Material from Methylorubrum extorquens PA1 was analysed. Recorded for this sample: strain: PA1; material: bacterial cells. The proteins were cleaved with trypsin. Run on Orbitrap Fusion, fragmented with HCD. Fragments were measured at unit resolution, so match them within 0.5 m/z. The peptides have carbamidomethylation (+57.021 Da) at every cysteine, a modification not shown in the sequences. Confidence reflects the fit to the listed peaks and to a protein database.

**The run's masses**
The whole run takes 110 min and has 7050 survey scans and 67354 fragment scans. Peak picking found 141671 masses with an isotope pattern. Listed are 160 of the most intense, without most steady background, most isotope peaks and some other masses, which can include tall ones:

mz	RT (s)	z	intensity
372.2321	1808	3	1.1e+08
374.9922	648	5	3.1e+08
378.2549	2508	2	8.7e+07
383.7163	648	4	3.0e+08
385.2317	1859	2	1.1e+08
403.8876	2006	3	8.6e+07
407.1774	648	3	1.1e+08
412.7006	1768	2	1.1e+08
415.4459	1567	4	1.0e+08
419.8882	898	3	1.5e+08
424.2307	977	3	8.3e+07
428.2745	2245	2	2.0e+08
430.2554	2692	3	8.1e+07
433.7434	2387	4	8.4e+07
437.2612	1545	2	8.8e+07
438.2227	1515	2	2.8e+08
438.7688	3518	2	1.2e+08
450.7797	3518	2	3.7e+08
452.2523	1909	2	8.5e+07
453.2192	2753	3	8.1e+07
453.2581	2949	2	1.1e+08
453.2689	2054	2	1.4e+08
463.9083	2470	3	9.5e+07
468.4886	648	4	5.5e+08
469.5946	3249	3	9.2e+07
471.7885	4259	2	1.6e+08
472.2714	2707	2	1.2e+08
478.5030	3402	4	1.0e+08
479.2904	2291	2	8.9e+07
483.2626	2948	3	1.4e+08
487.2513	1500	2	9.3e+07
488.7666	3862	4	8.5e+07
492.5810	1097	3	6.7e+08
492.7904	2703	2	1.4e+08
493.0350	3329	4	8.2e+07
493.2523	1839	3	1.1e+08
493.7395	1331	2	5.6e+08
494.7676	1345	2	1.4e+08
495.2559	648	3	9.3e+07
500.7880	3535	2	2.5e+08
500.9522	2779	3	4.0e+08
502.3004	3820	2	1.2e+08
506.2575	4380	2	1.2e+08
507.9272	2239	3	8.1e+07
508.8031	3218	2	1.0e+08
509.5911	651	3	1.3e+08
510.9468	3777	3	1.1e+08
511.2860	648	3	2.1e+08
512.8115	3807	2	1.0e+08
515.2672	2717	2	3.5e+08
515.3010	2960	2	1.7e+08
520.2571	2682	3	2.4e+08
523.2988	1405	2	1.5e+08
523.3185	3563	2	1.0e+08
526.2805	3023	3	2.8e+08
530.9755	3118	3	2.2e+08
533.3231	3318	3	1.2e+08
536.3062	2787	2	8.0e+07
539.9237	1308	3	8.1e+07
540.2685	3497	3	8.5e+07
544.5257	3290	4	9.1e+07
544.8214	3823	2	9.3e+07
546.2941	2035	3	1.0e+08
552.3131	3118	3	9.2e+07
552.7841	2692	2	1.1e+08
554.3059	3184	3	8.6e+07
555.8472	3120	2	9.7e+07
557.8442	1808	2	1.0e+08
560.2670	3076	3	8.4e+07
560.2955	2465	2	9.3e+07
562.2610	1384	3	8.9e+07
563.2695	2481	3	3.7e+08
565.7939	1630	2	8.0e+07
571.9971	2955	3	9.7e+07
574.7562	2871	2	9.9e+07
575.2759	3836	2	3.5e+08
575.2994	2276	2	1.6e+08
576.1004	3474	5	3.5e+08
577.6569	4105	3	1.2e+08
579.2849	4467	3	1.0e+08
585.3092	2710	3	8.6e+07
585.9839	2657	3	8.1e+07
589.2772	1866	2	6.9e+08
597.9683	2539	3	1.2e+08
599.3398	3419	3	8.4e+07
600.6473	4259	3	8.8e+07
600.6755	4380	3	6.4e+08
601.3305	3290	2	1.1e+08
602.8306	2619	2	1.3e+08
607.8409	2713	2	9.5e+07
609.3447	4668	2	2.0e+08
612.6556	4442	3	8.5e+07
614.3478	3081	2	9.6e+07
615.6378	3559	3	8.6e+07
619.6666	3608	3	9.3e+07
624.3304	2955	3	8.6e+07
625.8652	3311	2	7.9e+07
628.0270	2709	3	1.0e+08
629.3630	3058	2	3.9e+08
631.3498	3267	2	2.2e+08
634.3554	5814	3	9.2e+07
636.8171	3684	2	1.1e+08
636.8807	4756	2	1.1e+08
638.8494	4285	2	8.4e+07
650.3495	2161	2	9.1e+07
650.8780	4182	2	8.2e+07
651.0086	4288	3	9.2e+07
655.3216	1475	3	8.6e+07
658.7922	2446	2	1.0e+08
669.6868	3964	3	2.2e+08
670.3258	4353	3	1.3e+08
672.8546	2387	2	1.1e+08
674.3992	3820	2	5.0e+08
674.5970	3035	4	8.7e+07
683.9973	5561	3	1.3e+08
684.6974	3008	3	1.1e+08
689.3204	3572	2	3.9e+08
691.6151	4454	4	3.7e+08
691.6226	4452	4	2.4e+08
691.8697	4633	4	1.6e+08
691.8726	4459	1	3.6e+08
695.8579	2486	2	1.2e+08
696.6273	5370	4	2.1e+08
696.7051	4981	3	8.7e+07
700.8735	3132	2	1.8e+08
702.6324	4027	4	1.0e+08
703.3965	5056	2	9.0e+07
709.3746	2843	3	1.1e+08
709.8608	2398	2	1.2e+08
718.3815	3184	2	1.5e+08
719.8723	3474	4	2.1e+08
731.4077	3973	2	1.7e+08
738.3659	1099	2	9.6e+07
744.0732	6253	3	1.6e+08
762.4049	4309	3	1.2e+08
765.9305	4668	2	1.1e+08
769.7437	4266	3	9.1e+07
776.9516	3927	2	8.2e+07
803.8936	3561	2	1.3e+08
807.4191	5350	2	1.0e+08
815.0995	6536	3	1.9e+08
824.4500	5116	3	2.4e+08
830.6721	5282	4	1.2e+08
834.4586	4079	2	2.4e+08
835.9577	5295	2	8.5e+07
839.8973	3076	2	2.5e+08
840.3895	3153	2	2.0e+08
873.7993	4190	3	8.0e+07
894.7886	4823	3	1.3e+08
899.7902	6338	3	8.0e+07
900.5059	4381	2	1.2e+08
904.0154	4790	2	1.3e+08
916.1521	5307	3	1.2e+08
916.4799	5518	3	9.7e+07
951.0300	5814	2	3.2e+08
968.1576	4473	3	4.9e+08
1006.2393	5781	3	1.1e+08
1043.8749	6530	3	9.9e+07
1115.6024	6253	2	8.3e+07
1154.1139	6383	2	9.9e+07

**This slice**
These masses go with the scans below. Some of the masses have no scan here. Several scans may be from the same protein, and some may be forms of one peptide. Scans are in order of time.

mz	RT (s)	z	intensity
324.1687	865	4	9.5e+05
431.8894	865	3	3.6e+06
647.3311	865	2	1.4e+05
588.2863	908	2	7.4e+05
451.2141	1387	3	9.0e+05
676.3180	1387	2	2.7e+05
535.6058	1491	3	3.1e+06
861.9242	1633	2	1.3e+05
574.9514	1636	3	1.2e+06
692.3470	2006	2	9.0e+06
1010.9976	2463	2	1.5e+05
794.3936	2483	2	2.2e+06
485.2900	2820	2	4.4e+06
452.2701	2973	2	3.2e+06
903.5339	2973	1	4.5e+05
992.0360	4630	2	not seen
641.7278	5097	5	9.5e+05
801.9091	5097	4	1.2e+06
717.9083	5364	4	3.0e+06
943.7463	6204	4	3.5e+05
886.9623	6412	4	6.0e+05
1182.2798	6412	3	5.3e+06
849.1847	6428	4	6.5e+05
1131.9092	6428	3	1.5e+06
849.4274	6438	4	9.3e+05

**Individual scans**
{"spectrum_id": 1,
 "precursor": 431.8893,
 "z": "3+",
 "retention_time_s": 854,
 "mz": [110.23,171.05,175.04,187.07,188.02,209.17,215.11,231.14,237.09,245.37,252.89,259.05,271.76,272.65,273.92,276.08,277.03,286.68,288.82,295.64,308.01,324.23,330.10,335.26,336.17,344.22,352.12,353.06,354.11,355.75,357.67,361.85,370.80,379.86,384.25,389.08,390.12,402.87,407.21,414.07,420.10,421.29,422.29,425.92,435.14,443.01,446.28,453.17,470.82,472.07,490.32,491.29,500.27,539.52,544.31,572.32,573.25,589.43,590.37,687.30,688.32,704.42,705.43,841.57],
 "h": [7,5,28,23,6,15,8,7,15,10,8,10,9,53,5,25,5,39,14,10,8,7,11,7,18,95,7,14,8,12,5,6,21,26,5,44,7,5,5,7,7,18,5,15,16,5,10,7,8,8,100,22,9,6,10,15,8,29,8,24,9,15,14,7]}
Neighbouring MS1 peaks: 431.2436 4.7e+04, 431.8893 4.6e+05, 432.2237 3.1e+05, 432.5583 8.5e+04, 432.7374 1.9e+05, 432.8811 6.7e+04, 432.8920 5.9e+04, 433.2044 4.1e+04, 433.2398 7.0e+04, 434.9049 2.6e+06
Putative peptide: ESHVHDVTITR
Probability: 99%
Peak identities:
* 175.04 = y1 +R
* 276.08 = y2 +T
* 490.32 = y4 +TI
* 589.43 = y5 +V
* 704.42 = y6 +D
* 841.57 = y7 +H
* 421.29 = y7++
* 470.82 = y8++ +V
* 539.52 = y9++ +H
* 402.87 = b7++
* 336.17 = b3-H2O
* 435.14 = b4-H2O
* 295.64 = b5++ or y5++
* 353.06 = y6++ or b6++
* 389.08 = y3 or y10+++
* 572.32 = b5-H2O or y5-NH3
* 687.30 = b6-H2O or y6-NH3
* 425.92 = precursor-H2O+++
* 110.23 = Imm-H
* 491.29 = y4 isotope

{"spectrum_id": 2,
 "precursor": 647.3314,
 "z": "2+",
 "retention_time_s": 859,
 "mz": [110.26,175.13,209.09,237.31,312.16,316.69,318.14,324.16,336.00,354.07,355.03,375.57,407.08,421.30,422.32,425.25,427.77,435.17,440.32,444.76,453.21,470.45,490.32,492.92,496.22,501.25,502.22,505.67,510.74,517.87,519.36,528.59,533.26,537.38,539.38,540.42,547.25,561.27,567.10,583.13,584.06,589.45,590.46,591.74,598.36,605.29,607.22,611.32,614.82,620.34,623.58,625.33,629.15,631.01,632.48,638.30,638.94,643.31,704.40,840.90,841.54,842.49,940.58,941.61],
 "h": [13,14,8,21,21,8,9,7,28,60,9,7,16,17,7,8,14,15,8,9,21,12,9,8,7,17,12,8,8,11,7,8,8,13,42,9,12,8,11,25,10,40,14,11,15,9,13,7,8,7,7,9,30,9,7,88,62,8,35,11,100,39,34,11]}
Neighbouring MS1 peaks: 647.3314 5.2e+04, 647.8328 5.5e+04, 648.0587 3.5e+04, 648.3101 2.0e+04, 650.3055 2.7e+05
The same neutral mass as scan 1, at another charge and at about the same time. Recurring here: that scan's y1, y4, y5, y6, y7, y7++ and y9++.
Putative peptide: ESHVHDVTITR
Probability: 99%
Peak identities:
* 175.13 = y1 +R
* 490.32 = y4 +TIT
* 589.45 = y5 +V
* 704.40 = y6 +D
* 841.54 = y7 +H
* 421.30 = y7++
* 940.58 = y8 +V
* 539.38 = y9++ +H
* 583.13 = y10++ +S
* 354.07 = b3 +ESH
* 453.21 = b4 +V
* 435.17 = b4-H2O
* 425.25 = a4
* 638.30 = precursor-H2O++
* 355.03 = b3 isotope
* 590.46 = y5 isotope
* 842.49 = y7 isotope
* 941.61 = y8 isotope

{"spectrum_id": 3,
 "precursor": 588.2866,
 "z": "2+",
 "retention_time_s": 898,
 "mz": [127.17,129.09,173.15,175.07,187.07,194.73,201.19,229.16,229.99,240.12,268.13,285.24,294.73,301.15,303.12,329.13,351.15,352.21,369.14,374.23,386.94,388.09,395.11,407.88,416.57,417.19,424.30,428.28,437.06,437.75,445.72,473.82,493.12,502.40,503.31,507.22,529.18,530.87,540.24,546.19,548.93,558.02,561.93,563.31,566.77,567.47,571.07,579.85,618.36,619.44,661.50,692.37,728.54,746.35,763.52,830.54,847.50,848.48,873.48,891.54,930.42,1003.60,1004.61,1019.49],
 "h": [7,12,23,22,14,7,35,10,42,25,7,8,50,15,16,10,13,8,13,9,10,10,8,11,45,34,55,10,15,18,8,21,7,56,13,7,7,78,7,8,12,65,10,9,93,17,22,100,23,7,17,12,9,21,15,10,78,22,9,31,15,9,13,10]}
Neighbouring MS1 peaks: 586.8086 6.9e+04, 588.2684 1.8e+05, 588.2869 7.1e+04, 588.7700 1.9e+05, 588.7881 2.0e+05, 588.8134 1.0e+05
Putative peptide: (+43.01)-EGVTQDEAKR
Probability: 90%
Peak identities:
* 175.07 = y1 +R
* 303.12 = y2 +K
* 374.23 = y3 +A
* 618.36 = y5 +DE
* 746.35 = y6 +Q
* 847.50 = y7 +T
* 424.30 = y7++
* 473.82 = y8++ +V
* 1003.60 = y9 +G
* 502.40 = y9++
* 173.15 = b1 +(+43.01)-E
* 229.99 = b2 +G
* 329.13 = b3 +V
* 558.02 = b5 +TQ
* 873.48 = b8 +DEA
* 285.24 = y2-H2O
* 540.24 = b5-H2O
* 301.15 = a3
* 619.44 = y5 isotope
* 848.48 = y7 isotope

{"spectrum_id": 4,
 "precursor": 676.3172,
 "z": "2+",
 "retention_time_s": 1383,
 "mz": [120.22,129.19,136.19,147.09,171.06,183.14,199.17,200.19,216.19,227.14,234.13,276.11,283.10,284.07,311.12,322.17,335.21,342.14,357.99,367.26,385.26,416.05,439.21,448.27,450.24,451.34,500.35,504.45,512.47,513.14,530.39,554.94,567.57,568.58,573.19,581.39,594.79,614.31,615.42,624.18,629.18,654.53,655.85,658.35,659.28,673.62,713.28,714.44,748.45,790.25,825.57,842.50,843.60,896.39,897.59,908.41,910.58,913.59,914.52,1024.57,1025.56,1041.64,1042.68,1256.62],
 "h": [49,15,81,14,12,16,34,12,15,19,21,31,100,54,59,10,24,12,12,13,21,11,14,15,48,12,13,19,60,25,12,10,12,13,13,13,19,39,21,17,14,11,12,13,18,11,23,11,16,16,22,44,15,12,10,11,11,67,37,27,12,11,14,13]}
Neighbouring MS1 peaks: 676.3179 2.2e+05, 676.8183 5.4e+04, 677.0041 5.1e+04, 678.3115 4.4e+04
Putative peptide: YFQAEVNDTHK
Probability: 99%
Peak identities:
* 147.09 = y1 +K
* 385.26 = y3 +TH
* 500.35 = y4 +D
* 614.31 = y5 +N
* 713.28 = y6 +V
* 842.50 = y7 +E
* 913.59 = y8 +A
* 1041.64 = y9 +Q
* 311.12 = b2 +YF
* 439.21 = b3 +Q
* 129.19 = y1-H2O
* 367.26 = y3-H2O
* 896.39 = y8-NH3
* 1024.57 = y9-NH3
* 512.47 = y9-H2O++
* 283.10 = a2
* 120.22 = Imm-F
* 714.44 = y6 isotope
* 843.60 = y7 isotope
* 914.52 = y8 isotope
* 1025.56 = y9-NH3 isotope

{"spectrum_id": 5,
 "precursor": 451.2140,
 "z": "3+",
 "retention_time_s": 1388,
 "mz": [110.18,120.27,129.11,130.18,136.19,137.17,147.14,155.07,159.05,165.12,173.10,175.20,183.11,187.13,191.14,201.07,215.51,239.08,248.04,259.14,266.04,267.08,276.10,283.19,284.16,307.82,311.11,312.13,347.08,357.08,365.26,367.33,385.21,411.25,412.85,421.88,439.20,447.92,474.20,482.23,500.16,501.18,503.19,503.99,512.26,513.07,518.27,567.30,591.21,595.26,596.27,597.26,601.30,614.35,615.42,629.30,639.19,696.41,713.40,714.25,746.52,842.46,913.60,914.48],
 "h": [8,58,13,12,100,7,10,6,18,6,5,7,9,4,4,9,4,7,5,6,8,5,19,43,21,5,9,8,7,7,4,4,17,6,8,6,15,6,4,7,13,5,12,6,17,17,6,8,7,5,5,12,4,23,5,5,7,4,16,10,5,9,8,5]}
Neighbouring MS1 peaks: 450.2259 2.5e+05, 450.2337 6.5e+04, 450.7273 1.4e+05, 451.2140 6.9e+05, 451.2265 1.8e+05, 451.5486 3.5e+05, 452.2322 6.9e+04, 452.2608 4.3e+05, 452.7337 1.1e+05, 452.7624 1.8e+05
The same neutral mass as scan 4, in a different charge state and at about the same time. Shared peaks include scan 4's b2, b3, y1, y3, y4, y5, y6 and y7.
Putative peptide: YFQAEVNDTHK
Probability: 99%
Peak identities:
* 147.14 = y1 +K
* 284.16 = y2 +H
* 385.21 = y3 +T
* 500.16 = y4 +D
* 614.35 = y5 +N
* 307.82 = y5++
* 713.40 = y6 +V
* 842.46 = y7 +E
* 421.88 = y7++
* 311.11 = b2 +YF
* 439.20 = b3 +Q
* 639.19 = b5 +AE
* 129.11 = y1-H2O
* 596.27 = y5-H2O
* 597.26 = y5-NH3
* 412.85 = y7-H2O++
* 512.26 = y9-H2O++
* 283.19 = a2
* 411.25 = a3
* 110.18 = Imm-H
* 120.27 = Imm-F
* 136.19 = Imm-Y
* 501.18 = y4 isotope
* 615.42 = y5 isotope
* 714.25 = y6 isotope

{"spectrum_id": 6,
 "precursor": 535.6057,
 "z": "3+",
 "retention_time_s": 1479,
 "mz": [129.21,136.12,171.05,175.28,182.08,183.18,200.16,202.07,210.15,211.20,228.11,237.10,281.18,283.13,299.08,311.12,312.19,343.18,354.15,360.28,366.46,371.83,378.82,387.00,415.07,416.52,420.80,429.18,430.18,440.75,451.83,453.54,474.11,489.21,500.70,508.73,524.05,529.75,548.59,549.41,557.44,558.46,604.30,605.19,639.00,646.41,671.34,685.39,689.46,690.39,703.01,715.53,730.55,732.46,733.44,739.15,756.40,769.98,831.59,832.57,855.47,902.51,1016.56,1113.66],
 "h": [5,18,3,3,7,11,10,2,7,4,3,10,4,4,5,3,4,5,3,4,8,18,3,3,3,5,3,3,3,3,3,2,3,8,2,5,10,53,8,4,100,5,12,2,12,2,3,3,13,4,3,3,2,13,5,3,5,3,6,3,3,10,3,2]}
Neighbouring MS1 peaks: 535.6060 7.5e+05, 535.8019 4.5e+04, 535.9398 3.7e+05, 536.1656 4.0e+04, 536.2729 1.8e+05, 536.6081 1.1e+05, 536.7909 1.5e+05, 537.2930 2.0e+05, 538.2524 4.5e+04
Putative peptide: QVTYPNAVKDEQGR
Probability: 99%
Peak identities:
* 175.28 = y1 +R
* 360.28 = y3 +QG
* 489.21 = y4 +E
* 604.30 = y5 +D
* 732.46 = y6 +K
* 831.59 = y7 +V
* 902.51 = y8 +A
* 451.83 = y8++
* 1016.56 = y9 +N
* 1113.66 = y10 +P
* 557.44 = y10++
* 639.00 = y11++ +Y
* 689.46 = y12++ +T
* 739.15 = y13++ +V
* 228.11 = b2 +QV
* 210.15 = b2-H2O
* 312.19 = b3-NH3
* 685.39 = b6-H2O
* 756.40 = b7-H2O
* 855.47 = b8-H2O
* 200.16 = a2
* 529.75 = precursor-H2O+++
* 136.12 = Imm-Y
* 605.19 = y5 isotope
* 733.44 = y6 isotope
* 832.57 = y7 isotope

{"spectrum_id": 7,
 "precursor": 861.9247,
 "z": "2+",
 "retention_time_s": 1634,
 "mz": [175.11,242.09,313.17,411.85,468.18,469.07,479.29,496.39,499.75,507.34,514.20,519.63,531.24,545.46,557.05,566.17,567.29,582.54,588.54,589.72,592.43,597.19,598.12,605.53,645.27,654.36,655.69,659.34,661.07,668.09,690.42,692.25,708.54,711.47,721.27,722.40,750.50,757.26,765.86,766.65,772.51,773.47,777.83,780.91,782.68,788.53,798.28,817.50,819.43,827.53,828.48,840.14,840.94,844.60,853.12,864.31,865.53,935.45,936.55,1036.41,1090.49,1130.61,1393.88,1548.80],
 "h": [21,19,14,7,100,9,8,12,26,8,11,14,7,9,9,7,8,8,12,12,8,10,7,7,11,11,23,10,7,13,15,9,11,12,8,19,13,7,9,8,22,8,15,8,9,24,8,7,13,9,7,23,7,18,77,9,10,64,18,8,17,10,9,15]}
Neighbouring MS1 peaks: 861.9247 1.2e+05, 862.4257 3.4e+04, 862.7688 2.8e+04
Putative peptide: VAAATTTGDAGFERAER
Probability: 90%
Peak identities:
* 175.11 = y1 +R
* 531.24 = y4 +RAE
* 864.31 = y7 +GFE
* 935.45 = y8 +A
* 468.18 = y8++
* 242.09 = b3 +VAA
* 313.17 = b4 +A
* 1548.80 = b16
* 514.20 = y4-NH3
* 1090.49 = y10-NH3
* 853.12 = precursor-H2O++
* 936.55 = y8 isotope

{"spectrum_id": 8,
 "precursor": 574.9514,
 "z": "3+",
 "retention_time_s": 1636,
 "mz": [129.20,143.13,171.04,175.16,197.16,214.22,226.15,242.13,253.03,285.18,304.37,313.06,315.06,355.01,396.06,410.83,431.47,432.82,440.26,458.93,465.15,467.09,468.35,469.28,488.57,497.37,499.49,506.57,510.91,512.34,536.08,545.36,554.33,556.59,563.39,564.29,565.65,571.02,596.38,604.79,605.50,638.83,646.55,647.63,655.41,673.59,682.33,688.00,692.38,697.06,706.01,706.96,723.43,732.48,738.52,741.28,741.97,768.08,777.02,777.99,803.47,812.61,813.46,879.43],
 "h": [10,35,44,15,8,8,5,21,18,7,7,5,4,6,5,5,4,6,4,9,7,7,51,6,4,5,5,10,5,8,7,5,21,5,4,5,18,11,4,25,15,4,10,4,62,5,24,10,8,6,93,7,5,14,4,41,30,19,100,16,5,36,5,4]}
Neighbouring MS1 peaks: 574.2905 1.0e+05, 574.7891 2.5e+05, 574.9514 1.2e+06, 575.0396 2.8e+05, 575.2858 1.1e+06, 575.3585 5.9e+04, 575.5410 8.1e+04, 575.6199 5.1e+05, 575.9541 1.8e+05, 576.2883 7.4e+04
The same neutral mass as scan 7, at another charge and at about the same time. Recurring here: scan 7's b3, b4, y1 and y8++.
Putative peptide: VAAATTTGDAGFERAER
Probability: 99%
Peak identities:
* 175.16 = y1 +R
* 468.35 = y8++
* 554.33 = y10++ +GD
* 604.79 = y11++ +T
* 655.41 = y12++ +T
* 706.01 = y13++ +T
* 741.28 = y14++ +A
* 777.02 = y15++ +A
* 812.61 = y16++ +A
* 171.04 = b2 +VA
* 242.13 = b3 +A
* 313.06 = b4 +A
* 458.93 = b11++
* 732.48 = y14-H2O++
* 768.08 = y15-H2O++
* 143.13 = a2
* 214.22 = a3

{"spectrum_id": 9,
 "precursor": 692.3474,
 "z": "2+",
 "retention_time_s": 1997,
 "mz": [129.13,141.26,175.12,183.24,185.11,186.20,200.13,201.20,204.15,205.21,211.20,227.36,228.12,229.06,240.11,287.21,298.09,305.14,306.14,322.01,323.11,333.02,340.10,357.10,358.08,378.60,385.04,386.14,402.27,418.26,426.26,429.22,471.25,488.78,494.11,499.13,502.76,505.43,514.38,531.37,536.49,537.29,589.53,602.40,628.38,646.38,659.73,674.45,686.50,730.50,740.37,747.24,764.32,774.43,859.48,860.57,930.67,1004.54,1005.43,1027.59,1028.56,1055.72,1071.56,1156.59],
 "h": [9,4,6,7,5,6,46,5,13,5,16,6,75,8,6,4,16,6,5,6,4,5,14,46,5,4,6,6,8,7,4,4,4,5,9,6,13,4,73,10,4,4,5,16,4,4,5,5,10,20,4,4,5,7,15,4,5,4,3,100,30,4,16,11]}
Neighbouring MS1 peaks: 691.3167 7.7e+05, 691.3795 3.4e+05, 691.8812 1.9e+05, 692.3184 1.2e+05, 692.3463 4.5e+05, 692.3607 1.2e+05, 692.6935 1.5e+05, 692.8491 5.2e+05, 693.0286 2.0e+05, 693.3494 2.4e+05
Putative peptide: NLEPAEQAEQVR
Probability: 99%
Peak identities:
* 175.12 = y1 +R
* 402.27 = y3 +QV
* 531.37 = y4 +E
* 602.40 = y5 +A
* 730.50 = y6 +Q
* 859.48 = y7 +E
* 930.67 = y8 +A
* 1027.59 = y9 +P
* 514.38 = y9++
* 1156.59 = y10 +E
* 228.12 = b2 +NL
* 357.10 = b3 +E
* 211.20 = b2-NH3
* 340.10 = b3-NH3
* 764.32 = b7-H2O
* 200.13 = a2
* 426.26 = a4
* 358.08 = b3 isotope
* 860.57 = y7 isotope
* 1028.56 = y9 isotope

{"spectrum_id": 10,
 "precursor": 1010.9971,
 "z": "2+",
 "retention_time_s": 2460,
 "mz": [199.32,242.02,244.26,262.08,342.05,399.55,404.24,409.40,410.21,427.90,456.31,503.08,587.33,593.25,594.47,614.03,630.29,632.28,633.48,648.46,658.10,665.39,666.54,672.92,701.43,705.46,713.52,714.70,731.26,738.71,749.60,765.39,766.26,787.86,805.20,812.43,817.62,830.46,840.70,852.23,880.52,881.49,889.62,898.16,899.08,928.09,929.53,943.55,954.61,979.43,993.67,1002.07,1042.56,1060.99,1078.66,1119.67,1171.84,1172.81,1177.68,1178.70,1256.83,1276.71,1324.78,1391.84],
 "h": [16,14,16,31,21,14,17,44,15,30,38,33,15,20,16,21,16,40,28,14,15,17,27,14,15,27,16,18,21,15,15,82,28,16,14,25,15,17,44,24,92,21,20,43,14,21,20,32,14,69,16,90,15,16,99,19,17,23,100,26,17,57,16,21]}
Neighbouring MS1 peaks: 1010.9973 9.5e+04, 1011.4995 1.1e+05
Putative peptide: LIDAGCDVVVVDTAHGHSR
Probability: 99%
Peak identities:
* 262.08 = y2 +SR
* 456.31 = y4 +GH
* 593.25 = y5 +H
* 765.39 = y7 +TA
* 880.52 = y8 +D
* 979.43 = y9 +V
* 1078.66 = y10 +V
* 1177.68 = y11 +V
* 1276.71 = y12 +V
* 1391.84 = y13 +D
* 805.20 = y15++ +GC
* 840.70 = y16++ +A
* 898.16 = y17++ +D
* 954.61 = y18++ +I
* 342.05 = b3 +LID
* 630.29 = b6 +AGC
* 943.55 = b9 +DVV
* 1042.56 = b10 +V
* 1256.83 = b12 +VD
* 244.26 = y2-H2O
* 199.32 = a2
* 1002.07 = precursor-H2O++
* 766.26 = y7 isotope
* 881.49 = y8 isotope
* 1178.70 = y11 isotope

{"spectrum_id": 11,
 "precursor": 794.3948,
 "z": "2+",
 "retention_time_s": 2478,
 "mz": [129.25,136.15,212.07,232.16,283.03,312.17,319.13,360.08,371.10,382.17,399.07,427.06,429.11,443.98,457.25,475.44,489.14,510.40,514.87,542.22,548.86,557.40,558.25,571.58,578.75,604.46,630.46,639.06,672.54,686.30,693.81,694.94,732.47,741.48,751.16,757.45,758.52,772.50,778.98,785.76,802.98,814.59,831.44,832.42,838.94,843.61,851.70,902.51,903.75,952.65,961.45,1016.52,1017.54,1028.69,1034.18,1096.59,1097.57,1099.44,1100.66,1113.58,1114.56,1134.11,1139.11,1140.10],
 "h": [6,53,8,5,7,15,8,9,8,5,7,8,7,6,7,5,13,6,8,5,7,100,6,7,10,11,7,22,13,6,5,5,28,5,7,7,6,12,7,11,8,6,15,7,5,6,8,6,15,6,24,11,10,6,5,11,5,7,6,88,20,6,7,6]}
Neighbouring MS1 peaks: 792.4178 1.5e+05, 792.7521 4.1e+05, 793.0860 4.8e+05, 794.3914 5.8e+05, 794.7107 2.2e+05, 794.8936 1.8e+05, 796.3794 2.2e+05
Relative to scan 6, this peptide measures about 17.02 Da lighter. The peaks in common include scan 6's y5, y6, y7, y8, y9, y10, y10++ and y11++.
Putative peptide: (-17.03)-QVTYPNAVKDEQGR
Probability: 99%
Peak identities:
* 232.16 = y2 +GR
* 360.08 = y3 +Q
* 489.14 = y4 +E
* 604.46 = y5 +D
* 732.47 = y6 +K
* 831.44 = y7 +V
* 902.51 = y8 +A
* 1016.52 = y9 +N
* 1113.58 = y10 +P
* 557.40 = y10++
* 639.06 = y11++ +Y
* 312.17 = b3 +(-17.03)-QVT
* 686.30 = b6 +YPN
* 757.45 = b7 +A
* 1099.44 = b10 +VKD
* 1096.59 = y10-NH3
* 457.25 = b4-H2O
* 136.15 = Imm-Y
* 832.42 = y7 isotope
* 1097.57 = y10-NH3 isotope
* 1114.56 = y10 isotope

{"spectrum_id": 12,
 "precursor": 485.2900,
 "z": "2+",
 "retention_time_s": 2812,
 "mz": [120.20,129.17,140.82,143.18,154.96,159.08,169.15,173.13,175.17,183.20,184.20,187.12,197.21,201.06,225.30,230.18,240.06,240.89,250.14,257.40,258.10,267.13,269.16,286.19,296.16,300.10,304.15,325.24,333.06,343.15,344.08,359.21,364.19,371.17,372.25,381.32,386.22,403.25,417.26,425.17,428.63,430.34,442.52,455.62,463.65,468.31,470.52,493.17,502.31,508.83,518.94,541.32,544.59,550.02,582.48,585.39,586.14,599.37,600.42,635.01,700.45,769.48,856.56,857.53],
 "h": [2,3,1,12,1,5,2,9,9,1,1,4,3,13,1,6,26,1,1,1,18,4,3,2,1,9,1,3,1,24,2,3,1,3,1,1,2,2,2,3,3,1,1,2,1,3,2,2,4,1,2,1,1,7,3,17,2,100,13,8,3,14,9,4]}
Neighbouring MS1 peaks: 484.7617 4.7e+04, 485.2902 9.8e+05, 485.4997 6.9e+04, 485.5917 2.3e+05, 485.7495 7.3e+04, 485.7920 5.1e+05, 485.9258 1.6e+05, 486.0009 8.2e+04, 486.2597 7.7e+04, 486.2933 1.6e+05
Putative peptide: ISGIPVVER
Probability: 99%
Peak identities:
* 175.17 = y1 +R
* 403.25 = y3 +VE
* 502.31 = y4 +V
* 599.37 = y5 +P
* 300.10 = y5++
* 769.48 = y7 +GI
* 856.56 = y8 +S
* 201.06 = b2 +IS
* 258.10 = b3 +G
* 371.17 = b4 +I
* 468.31 = b5 +P
* 286.19 = y2-H2O
* 386.22 = y3-NH3
* 240.06 = b3-H2O
* 173.13 = a2
* 230.18 = a3
* 372.25 = b4 isotope
* 600.42 = y5 isotope
* 857.53 = y8 isotope

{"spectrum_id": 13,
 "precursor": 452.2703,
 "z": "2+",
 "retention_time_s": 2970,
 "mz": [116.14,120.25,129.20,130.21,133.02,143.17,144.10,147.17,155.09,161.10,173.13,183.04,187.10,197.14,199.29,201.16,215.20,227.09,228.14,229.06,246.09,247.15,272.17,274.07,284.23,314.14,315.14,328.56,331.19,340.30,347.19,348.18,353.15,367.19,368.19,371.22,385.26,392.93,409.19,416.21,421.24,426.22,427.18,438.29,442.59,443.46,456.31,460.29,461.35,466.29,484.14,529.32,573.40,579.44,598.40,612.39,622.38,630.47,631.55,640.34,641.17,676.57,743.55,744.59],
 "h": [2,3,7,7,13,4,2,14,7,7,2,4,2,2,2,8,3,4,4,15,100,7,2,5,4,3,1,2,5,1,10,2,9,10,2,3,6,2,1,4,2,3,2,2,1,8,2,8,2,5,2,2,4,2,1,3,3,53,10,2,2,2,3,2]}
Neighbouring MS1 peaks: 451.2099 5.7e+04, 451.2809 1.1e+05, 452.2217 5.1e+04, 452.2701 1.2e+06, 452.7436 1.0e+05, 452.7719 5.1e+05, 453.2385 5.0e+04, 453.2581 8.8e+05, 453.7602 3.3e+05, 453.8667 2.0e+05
Putative peptide: CIGLITVK
Probability: 99%
Peak identities:
* 147.17 = y1 +K
* 347.19 = y3 +TV
* 460.29 = y4 +I
* 573.40 = y5 +L
* 630.47 = y6 +G
* 743.55 = y7 +I
* 274.07 = b2 +CI
* 331.19 = b3 +G
* 228.14 = y2-H2O
* 229.06 = y2-NH3
* 612.39 = y6-H2O
* 426.22 = b4-H2O
* 133.02 = a1
* 416.21 = a4
* 246.09 = a2 or y2
* 443.46 = precursor-H2O++
* 461.35 = y4 isotope
* 631.55 = y6 isotope
* 744.59 = y7 isotope

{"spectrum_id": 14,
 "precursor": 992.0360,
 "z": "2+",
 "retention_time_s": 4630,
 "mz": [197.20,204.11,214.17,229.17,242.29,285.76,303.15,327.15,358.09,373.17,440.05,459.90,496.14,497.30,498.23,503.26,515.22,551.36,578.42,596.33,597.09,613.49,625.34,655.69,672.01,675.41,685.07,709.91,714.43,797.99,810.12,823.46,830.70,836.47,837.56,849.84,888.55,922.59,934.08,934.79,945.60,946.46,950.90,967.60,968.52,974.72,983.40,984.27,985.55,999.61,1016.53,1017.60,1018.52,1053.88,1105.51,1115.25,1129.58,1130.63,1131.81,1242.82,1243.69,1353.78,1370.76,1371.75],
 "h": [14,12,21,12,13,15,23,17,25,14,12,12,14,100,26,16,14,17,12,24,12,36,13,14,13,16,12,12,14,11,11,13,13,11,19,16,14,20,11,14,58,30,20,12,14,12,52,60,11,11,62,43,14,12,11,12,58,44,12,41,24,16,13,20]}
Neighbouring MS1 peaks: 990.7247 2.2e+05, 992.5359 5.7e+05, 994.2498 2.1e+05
Putative peptide: QLSNAVQIIAGNVATAEGAR
Probability: 99%
Peak identities:
* 303.15 = y3 +GAR
* 503.26 = y5 +AE
* 675.41 = y7 +AT
* 888.55 = y9 +NV
* 945.60 = y10 +G
* 1016.53 = y11 +A
* 1129.58 = y12 +I
* 1242.82 = y13 +I
* 1370.76 = y14 +Q
* 242.29 = b2 +QL
* 613.49 = b6
* 967.60 = b9 +QII
* 229.17 = y2-NH3
* 999.61 = y11-NH3
* 1353.78 = y14-NH3
* 496.14 = b5-H2O
* 497.30 = b5-NH3
* 596.33 = b6-NH3
* 836.47 = b8-H2O
* 837.56 = b8-NH3
* 214.17 = a2
* 983.40 = precursor-H2O++
* 498.23 = b5-NH3 isotope
* 946.46 = y10 isotope
* 1017.60 = y11 isotope
* 1130.63 = y12 isotope
* 1243.69 = y13 isotope

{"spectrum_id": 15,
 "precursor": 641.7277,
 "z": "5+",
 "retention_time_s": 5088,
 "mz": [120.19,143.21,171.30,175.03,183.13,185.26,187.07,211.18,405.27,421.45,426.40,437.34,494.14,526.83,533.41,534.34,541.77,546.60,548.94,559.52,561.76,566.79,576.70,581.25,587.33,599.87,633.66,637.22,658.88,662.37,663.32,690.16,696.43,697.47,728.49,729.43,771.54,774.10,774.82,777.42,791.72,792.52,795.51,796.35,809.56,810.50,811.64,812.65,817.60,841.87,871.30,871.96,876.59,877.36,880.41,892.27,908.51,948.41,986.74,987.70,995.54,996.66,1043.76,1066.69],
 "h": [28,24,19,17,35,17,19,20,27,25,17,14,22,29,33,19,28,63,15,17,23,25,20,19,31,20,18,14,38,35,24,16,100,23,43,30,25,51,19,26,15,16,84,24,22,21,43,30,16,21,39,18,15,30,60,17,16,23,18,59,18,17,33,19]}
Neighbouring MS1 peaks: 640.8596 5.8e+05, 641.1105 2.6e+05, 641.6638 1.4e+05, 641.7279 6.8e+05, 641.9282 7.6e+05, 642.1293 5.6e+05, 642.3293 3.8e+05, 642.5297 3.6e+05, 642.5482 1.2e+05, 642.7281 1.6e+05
Putative peptide: KYESGMVLNPITIHPDETLADAFEVMKR
Probability: 99%
Peak identities:
* 175.03 = y1 +R
* 533.41 = y4 +VMK
* 662.37 = y5 +E
* 809.56 = y6 +F
* 405.27 = y6++
* 995.54 = y8 +DA
* 1066.69 = y9 +A
* 811.64 = y14++
* 587.33 = y15+++ +H
* 1043.76 = y18++ +ITI
* 728.49 = y19+++ +P
* 421.45 = b3 +KYE
* 211.18 = b3++
* 696.43 = b6 +SGM
* 795.51 = b7 +V
* 908.51 = b8 +L
* 777.42 = b7-H2O
* 792.52 = b14++ or y6-NH3
* 880.41 = y7 or y15++
* 120.19 = Imm-F
* 697.47 = b6 isotope
* 796.35 = b7 isotope

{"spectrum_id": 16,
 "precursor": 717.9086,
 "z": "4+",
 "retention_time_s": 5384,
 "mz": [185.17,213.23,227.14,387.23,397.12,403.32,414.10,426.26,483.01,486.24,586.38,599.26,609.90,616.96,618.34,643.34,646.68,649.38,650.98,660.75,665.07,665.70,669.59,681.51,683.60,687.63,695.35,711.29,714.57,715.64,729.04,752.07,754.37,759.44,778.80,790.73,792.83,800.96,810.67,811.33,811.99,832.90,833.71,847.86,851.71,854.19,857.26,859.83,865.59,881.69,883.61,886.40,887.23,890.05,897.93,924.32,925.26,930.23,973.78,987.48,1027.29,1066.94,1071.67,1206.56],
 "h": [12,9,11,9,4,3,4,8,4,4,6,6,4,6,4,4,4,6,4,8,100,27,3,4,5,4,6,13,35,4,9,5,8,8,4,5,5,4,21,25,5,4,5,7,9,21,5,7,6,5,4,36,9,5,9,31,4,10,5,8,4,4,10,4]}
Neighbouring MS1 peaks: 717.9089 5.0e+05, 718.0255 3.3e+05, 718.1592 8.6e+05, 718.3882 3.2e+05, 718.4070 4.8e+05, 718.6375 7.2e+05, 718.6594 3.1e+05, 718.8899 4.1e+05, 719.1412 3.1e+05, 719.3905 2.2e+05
Putative peptide: LVPEGIEGQVPYKGPVAAVLHQLAGGLR
Probability: 90%
Peak identities:
* 586.38 = y6
* 714.57 = y7 +Q
* 851.71 = y8 +H
* 483.01 = y9++ +L
* 924.32 = y18++
* 973.78 = y19++ +V
* 711.29 = y21+++ +GQ
* 854.19 = y25+++
* 886.40 = y26+++ +P
* 213.23 = b2 +LV
* 185.17 = a2
* 715.64 = y7 isotope

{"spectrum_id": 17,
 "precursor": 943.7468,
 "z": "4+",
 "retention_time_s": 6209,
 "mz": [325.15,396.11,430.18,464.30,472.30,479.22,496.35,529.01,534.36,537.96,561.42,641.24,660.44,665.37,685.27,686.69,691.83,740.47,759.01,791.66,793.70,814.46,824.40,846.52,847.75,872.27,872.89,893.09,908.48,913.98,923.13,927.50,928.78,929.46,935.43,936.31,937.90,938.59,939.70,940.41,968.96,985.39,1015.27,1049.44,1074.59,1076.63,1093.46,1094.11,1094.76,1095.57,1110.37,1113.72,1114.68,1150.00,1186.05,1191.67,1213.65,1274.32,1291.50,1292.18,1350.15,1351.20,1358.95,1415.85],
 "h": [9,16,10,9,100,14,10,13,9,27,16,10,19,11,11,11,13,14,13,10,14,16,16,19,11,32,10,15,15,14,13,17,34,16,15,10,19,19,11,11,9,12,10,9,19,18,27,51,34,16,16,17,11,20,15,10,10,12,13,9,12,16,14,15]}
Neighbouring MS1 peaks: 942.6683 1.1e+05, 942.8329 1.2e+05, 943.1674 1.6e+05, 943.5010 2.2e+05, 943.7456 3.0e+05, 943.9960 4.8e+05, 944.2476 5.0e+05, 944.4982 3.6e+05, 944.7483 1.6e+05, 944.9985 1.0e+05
Putative peptide: ARISADSIIEGLTFDDVLLRPAASSVMPGEVDIASR
Probability: 90%
Peak identities:
* 561.42 = y5
* 660.44 = y6 +V
* 846.52 = y8 +GE
* 472.30 = y9++ +P
* 1074.59 = y10 +M
* 537.96 = y10++
* 872.27 = y17++
* 928.78 = y18++ +L
* 985.39 = y19++ +L
* 1150.00 = y22++ +DDV
* 1358.95 = y26++
* 814.46 = b8
* 927.50 = b9 +I
* 464.30 = b9++
* 529.01 = b10++ +E
* 1113.72 = b11 +G
* 1114.68 = b11 isotope

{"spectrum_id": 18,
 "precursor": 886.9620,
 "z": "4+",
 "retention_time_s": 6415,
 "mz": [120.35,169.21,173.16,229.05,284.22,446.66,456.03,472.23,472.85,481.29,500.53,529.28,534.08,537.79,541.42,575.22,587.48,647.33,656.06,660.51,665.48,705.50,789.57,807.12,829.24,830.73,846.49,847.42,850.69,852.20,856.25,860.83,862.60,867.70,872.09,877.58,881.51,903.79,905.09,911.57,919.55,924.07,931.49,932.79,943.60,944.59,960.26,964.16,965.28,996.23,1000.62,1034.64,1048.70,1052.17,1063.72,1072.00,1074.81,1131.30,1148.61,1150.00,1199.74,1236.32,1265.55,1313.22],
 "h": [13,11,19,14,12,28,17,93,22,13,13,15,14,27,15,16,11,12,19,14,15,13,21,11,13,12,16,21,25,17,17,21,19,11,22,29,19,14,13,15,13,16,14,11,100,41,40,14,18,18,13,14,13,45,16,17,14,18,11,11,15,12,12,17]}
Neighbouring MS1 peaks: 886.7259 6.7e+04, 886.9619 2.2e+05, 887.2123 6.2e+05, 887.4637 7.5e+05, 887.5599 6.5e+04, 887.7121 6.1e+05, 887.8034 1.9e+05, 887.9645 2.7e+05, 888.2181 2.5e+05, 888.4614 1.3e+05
Relative to scan 17, the neutral mass is about 227.14 Da lighter. Recurring here: scan 17's y6, y8, y9++, y10, y17++ and y22++. Moved by the same mass: that scan's b8 to 587.48 (b6 here).
Putative peptide: ISADSIIEGLTFDDVLLRPAASSVMPGEVDIASR
Probability: 90%
Peak identities:
* 660.51 = y6
* 789.57 = y7 +E
* 846.49 = y8 +G
* 943.60 = y9 +P
* 472.23 = y9++
* 1074.81 = y10 +M
* 872.09 = y17++
* 1034.64 = y20++ +VLL
* 1150.00 = y22++ +DD
* 587.48 = b6
* 1236.32 = b24++
* 173.16 = a2
* 120.35 = Imm-F
* 944.59 = y9 isotope

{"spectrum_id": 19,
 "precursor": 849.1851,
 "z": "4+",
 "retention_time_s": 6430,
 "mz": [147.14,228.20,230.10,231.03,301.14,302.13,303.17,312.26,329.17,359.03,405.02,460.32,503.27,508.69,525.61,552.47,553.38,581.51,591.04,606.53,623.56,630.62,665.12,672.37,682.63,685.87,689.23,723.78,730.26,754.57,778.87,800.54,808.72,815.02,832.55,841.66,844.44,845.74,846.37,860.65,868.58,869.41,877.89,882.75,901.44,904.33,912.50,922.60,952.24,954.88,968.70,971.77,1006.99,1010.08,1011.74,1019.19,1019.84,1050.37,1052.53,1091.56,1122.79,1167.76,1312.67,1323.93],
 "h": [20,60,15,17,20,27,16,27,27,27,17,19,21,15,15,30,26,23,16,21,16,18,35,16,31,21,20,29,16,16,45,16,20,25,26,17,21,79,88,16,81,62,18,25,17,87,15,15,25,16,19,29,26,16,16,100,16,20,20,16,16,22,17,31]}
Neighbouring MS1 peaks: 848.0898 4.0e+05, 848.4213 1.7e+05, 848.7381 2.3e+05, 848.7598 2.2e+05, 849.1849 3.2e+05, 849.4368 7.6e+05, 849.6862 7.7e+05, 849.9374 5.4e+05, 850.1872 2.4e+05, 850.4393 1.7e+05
Putative peptide: LNMPIIASAMDTVTEAPMAIAMAQNGGLGVIHR
Probability: 90%
Peak identities:
* 312.26 = y2 +HR
* 581.51 = y5 +GVI
* 808.72 = y8 +GGL
* 405.02 = y8++
* 922.60 = y9 +N
* 1323.93 = y13
* 754.57 = y15++ +AI
* 868.58 = y17++ +PM
* 904.33 = y18++ +A
* 968.70 = y19++ +E
* 1019.19 = y20++ +T
* 228.20 = b2 +LN
* 682.63 = b6
* 552.47 = b5-NH3

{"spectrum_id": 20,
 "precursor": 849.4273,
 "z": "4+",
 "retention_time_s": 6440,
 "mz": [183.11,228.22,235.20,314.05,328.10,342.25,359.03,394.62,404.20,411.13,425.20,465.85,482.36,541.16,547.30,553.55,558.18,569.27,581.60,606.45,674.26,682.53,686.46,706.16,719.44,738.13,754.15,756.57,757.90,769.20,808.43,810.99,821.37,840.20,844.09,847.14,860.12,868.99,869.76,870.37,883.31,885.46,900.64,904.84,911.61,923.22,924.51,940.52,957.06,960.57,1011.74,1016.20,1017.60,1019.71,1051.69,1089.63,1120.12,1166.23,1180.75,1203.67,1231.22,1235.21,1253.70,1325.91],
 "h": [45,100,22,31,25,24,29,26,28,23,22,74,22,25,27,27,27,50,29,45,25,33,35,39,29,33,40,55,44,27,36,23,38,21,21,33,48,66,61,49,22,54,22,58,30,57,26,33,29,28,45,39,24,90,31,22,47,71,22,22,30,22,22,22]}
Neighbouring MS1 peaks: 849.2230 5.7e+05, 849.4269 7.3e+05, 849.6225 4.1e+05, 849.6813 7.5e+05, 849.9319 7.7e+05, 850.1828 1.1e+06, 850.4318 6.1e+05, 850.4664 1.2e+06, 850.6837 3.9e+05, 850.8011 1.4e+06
Relative to scan 19, this peptide measures about 0.97 Da heavier. The peaks in common include scan 19's b2, b6, y8 and y17++.
Putative peptide: LNMPIIASAMDTVTEAPMAIAMAQN(+0.98)GGLGVIHR
Probability: 95%
Peak identities:
* 425.20 = y3 +IHR
* 808.43 = y8
* 923.22 = y9 +N(+0.98)
* 1051.69 = y10 +Q
* 1253.70 = y12 +MA
* 719.44 = y14++ +IA
* 547.30 = y16+++ +MA
* 868.99 = y17++ +P
* 904.84 = y18++ +A
* 1019.71 = y20++ +TE
* 228.22 = b2 +LN
* 359.03 = b3 +M
* 569.27 = b5 +PI
* 682.53 = b6 +I
* 840.20 = b8 +AS
* 911.61 = b9 +A

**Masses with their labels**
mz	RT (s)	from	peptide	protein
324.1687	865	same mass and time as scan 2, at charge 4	ESHVHDVTITR	guaB
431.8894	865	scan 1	ESHVHDVTITR	guaB
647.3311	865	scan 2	ESHVHDVTITR	guaB
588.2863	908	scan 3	(+43.01)-EGVTQDEAKR	guaB
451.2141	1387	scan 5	YFQAEVNDTHK	guaB
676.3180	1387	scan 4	YFQAEVNDTHK	guaB
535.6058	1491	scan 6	QVTYPNAVKDEQGR	guaB
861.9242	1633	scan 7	VAAATTTGDAGFERAER	guaB
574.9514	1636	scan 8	VAAATTTGDAGFERAER	guaB
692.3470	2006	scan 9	NLEPAEQAEQVR	guaB
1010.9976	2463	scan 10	LIDAGCDVVVVDTAHGHSR	guaB
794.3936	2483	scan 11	(-17.03)-QVTYPNAVKDEQGR	guaB
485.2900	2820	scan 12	ISGIPVVER	guaB
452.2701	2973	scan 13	CIGLITVK	guaB
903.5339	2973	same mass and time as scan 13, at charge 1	CIGLITVK	guaB
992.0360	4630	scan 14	QLSNAVQIIAGNVATAEGAR	guaB
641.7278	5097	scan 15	KYESGMVLNPITIHPDETLADAFEVMKR	guaB
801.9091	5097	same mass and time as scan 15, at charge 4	KYESGMVLNPITIHPDETLADAFEVMKR	guaB
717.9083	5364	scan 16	LVPEGIEGQVPYKGPVAAVLHQLAGGLR	guaB
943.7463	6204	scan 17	ARISADSIIEGLTFDDVLLRPAASSVMPGEVDIASR	guaB
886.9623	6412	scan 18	ISADSIIEGLTFDDVLLRPAASSVMPGEVDIASR	guaB
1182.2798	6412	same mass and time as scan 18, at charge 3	ISADSIIEGLTFDDVLLRPAASSVMPGEVDIASR	guaB
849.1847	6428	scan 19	LNMPIIASAMDTVTEAPMAIAMAQNGGLGVIHR	guaB
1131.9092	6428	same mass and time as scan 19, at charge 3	LNMPIIASAMDTVTEAPMAIAMAQNGGLGVIHR	guaB
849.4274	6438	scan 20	LNMPIIASAMDTVTEAPMAIAMAQN(+0.98)GGLGVIHR	guaB

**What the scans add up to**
- Scans 1, 2, 3, 4, 5, 6, 7, 8, 9, 10, 11, 12, 13, 14, 15, 16, 17, 18, 19 and 20: 15 peptides of Inosine-5'-monophosphate dehydrogenase (guaB, A0A1S1P243, Methylorubrum extorquens). These scans cover residues 2-37, 44-88, 92-119, 122-130, 172-181, 200-207, 212-225, 228-263, 274-293, 410-448 and 478-488 of its 496 residues.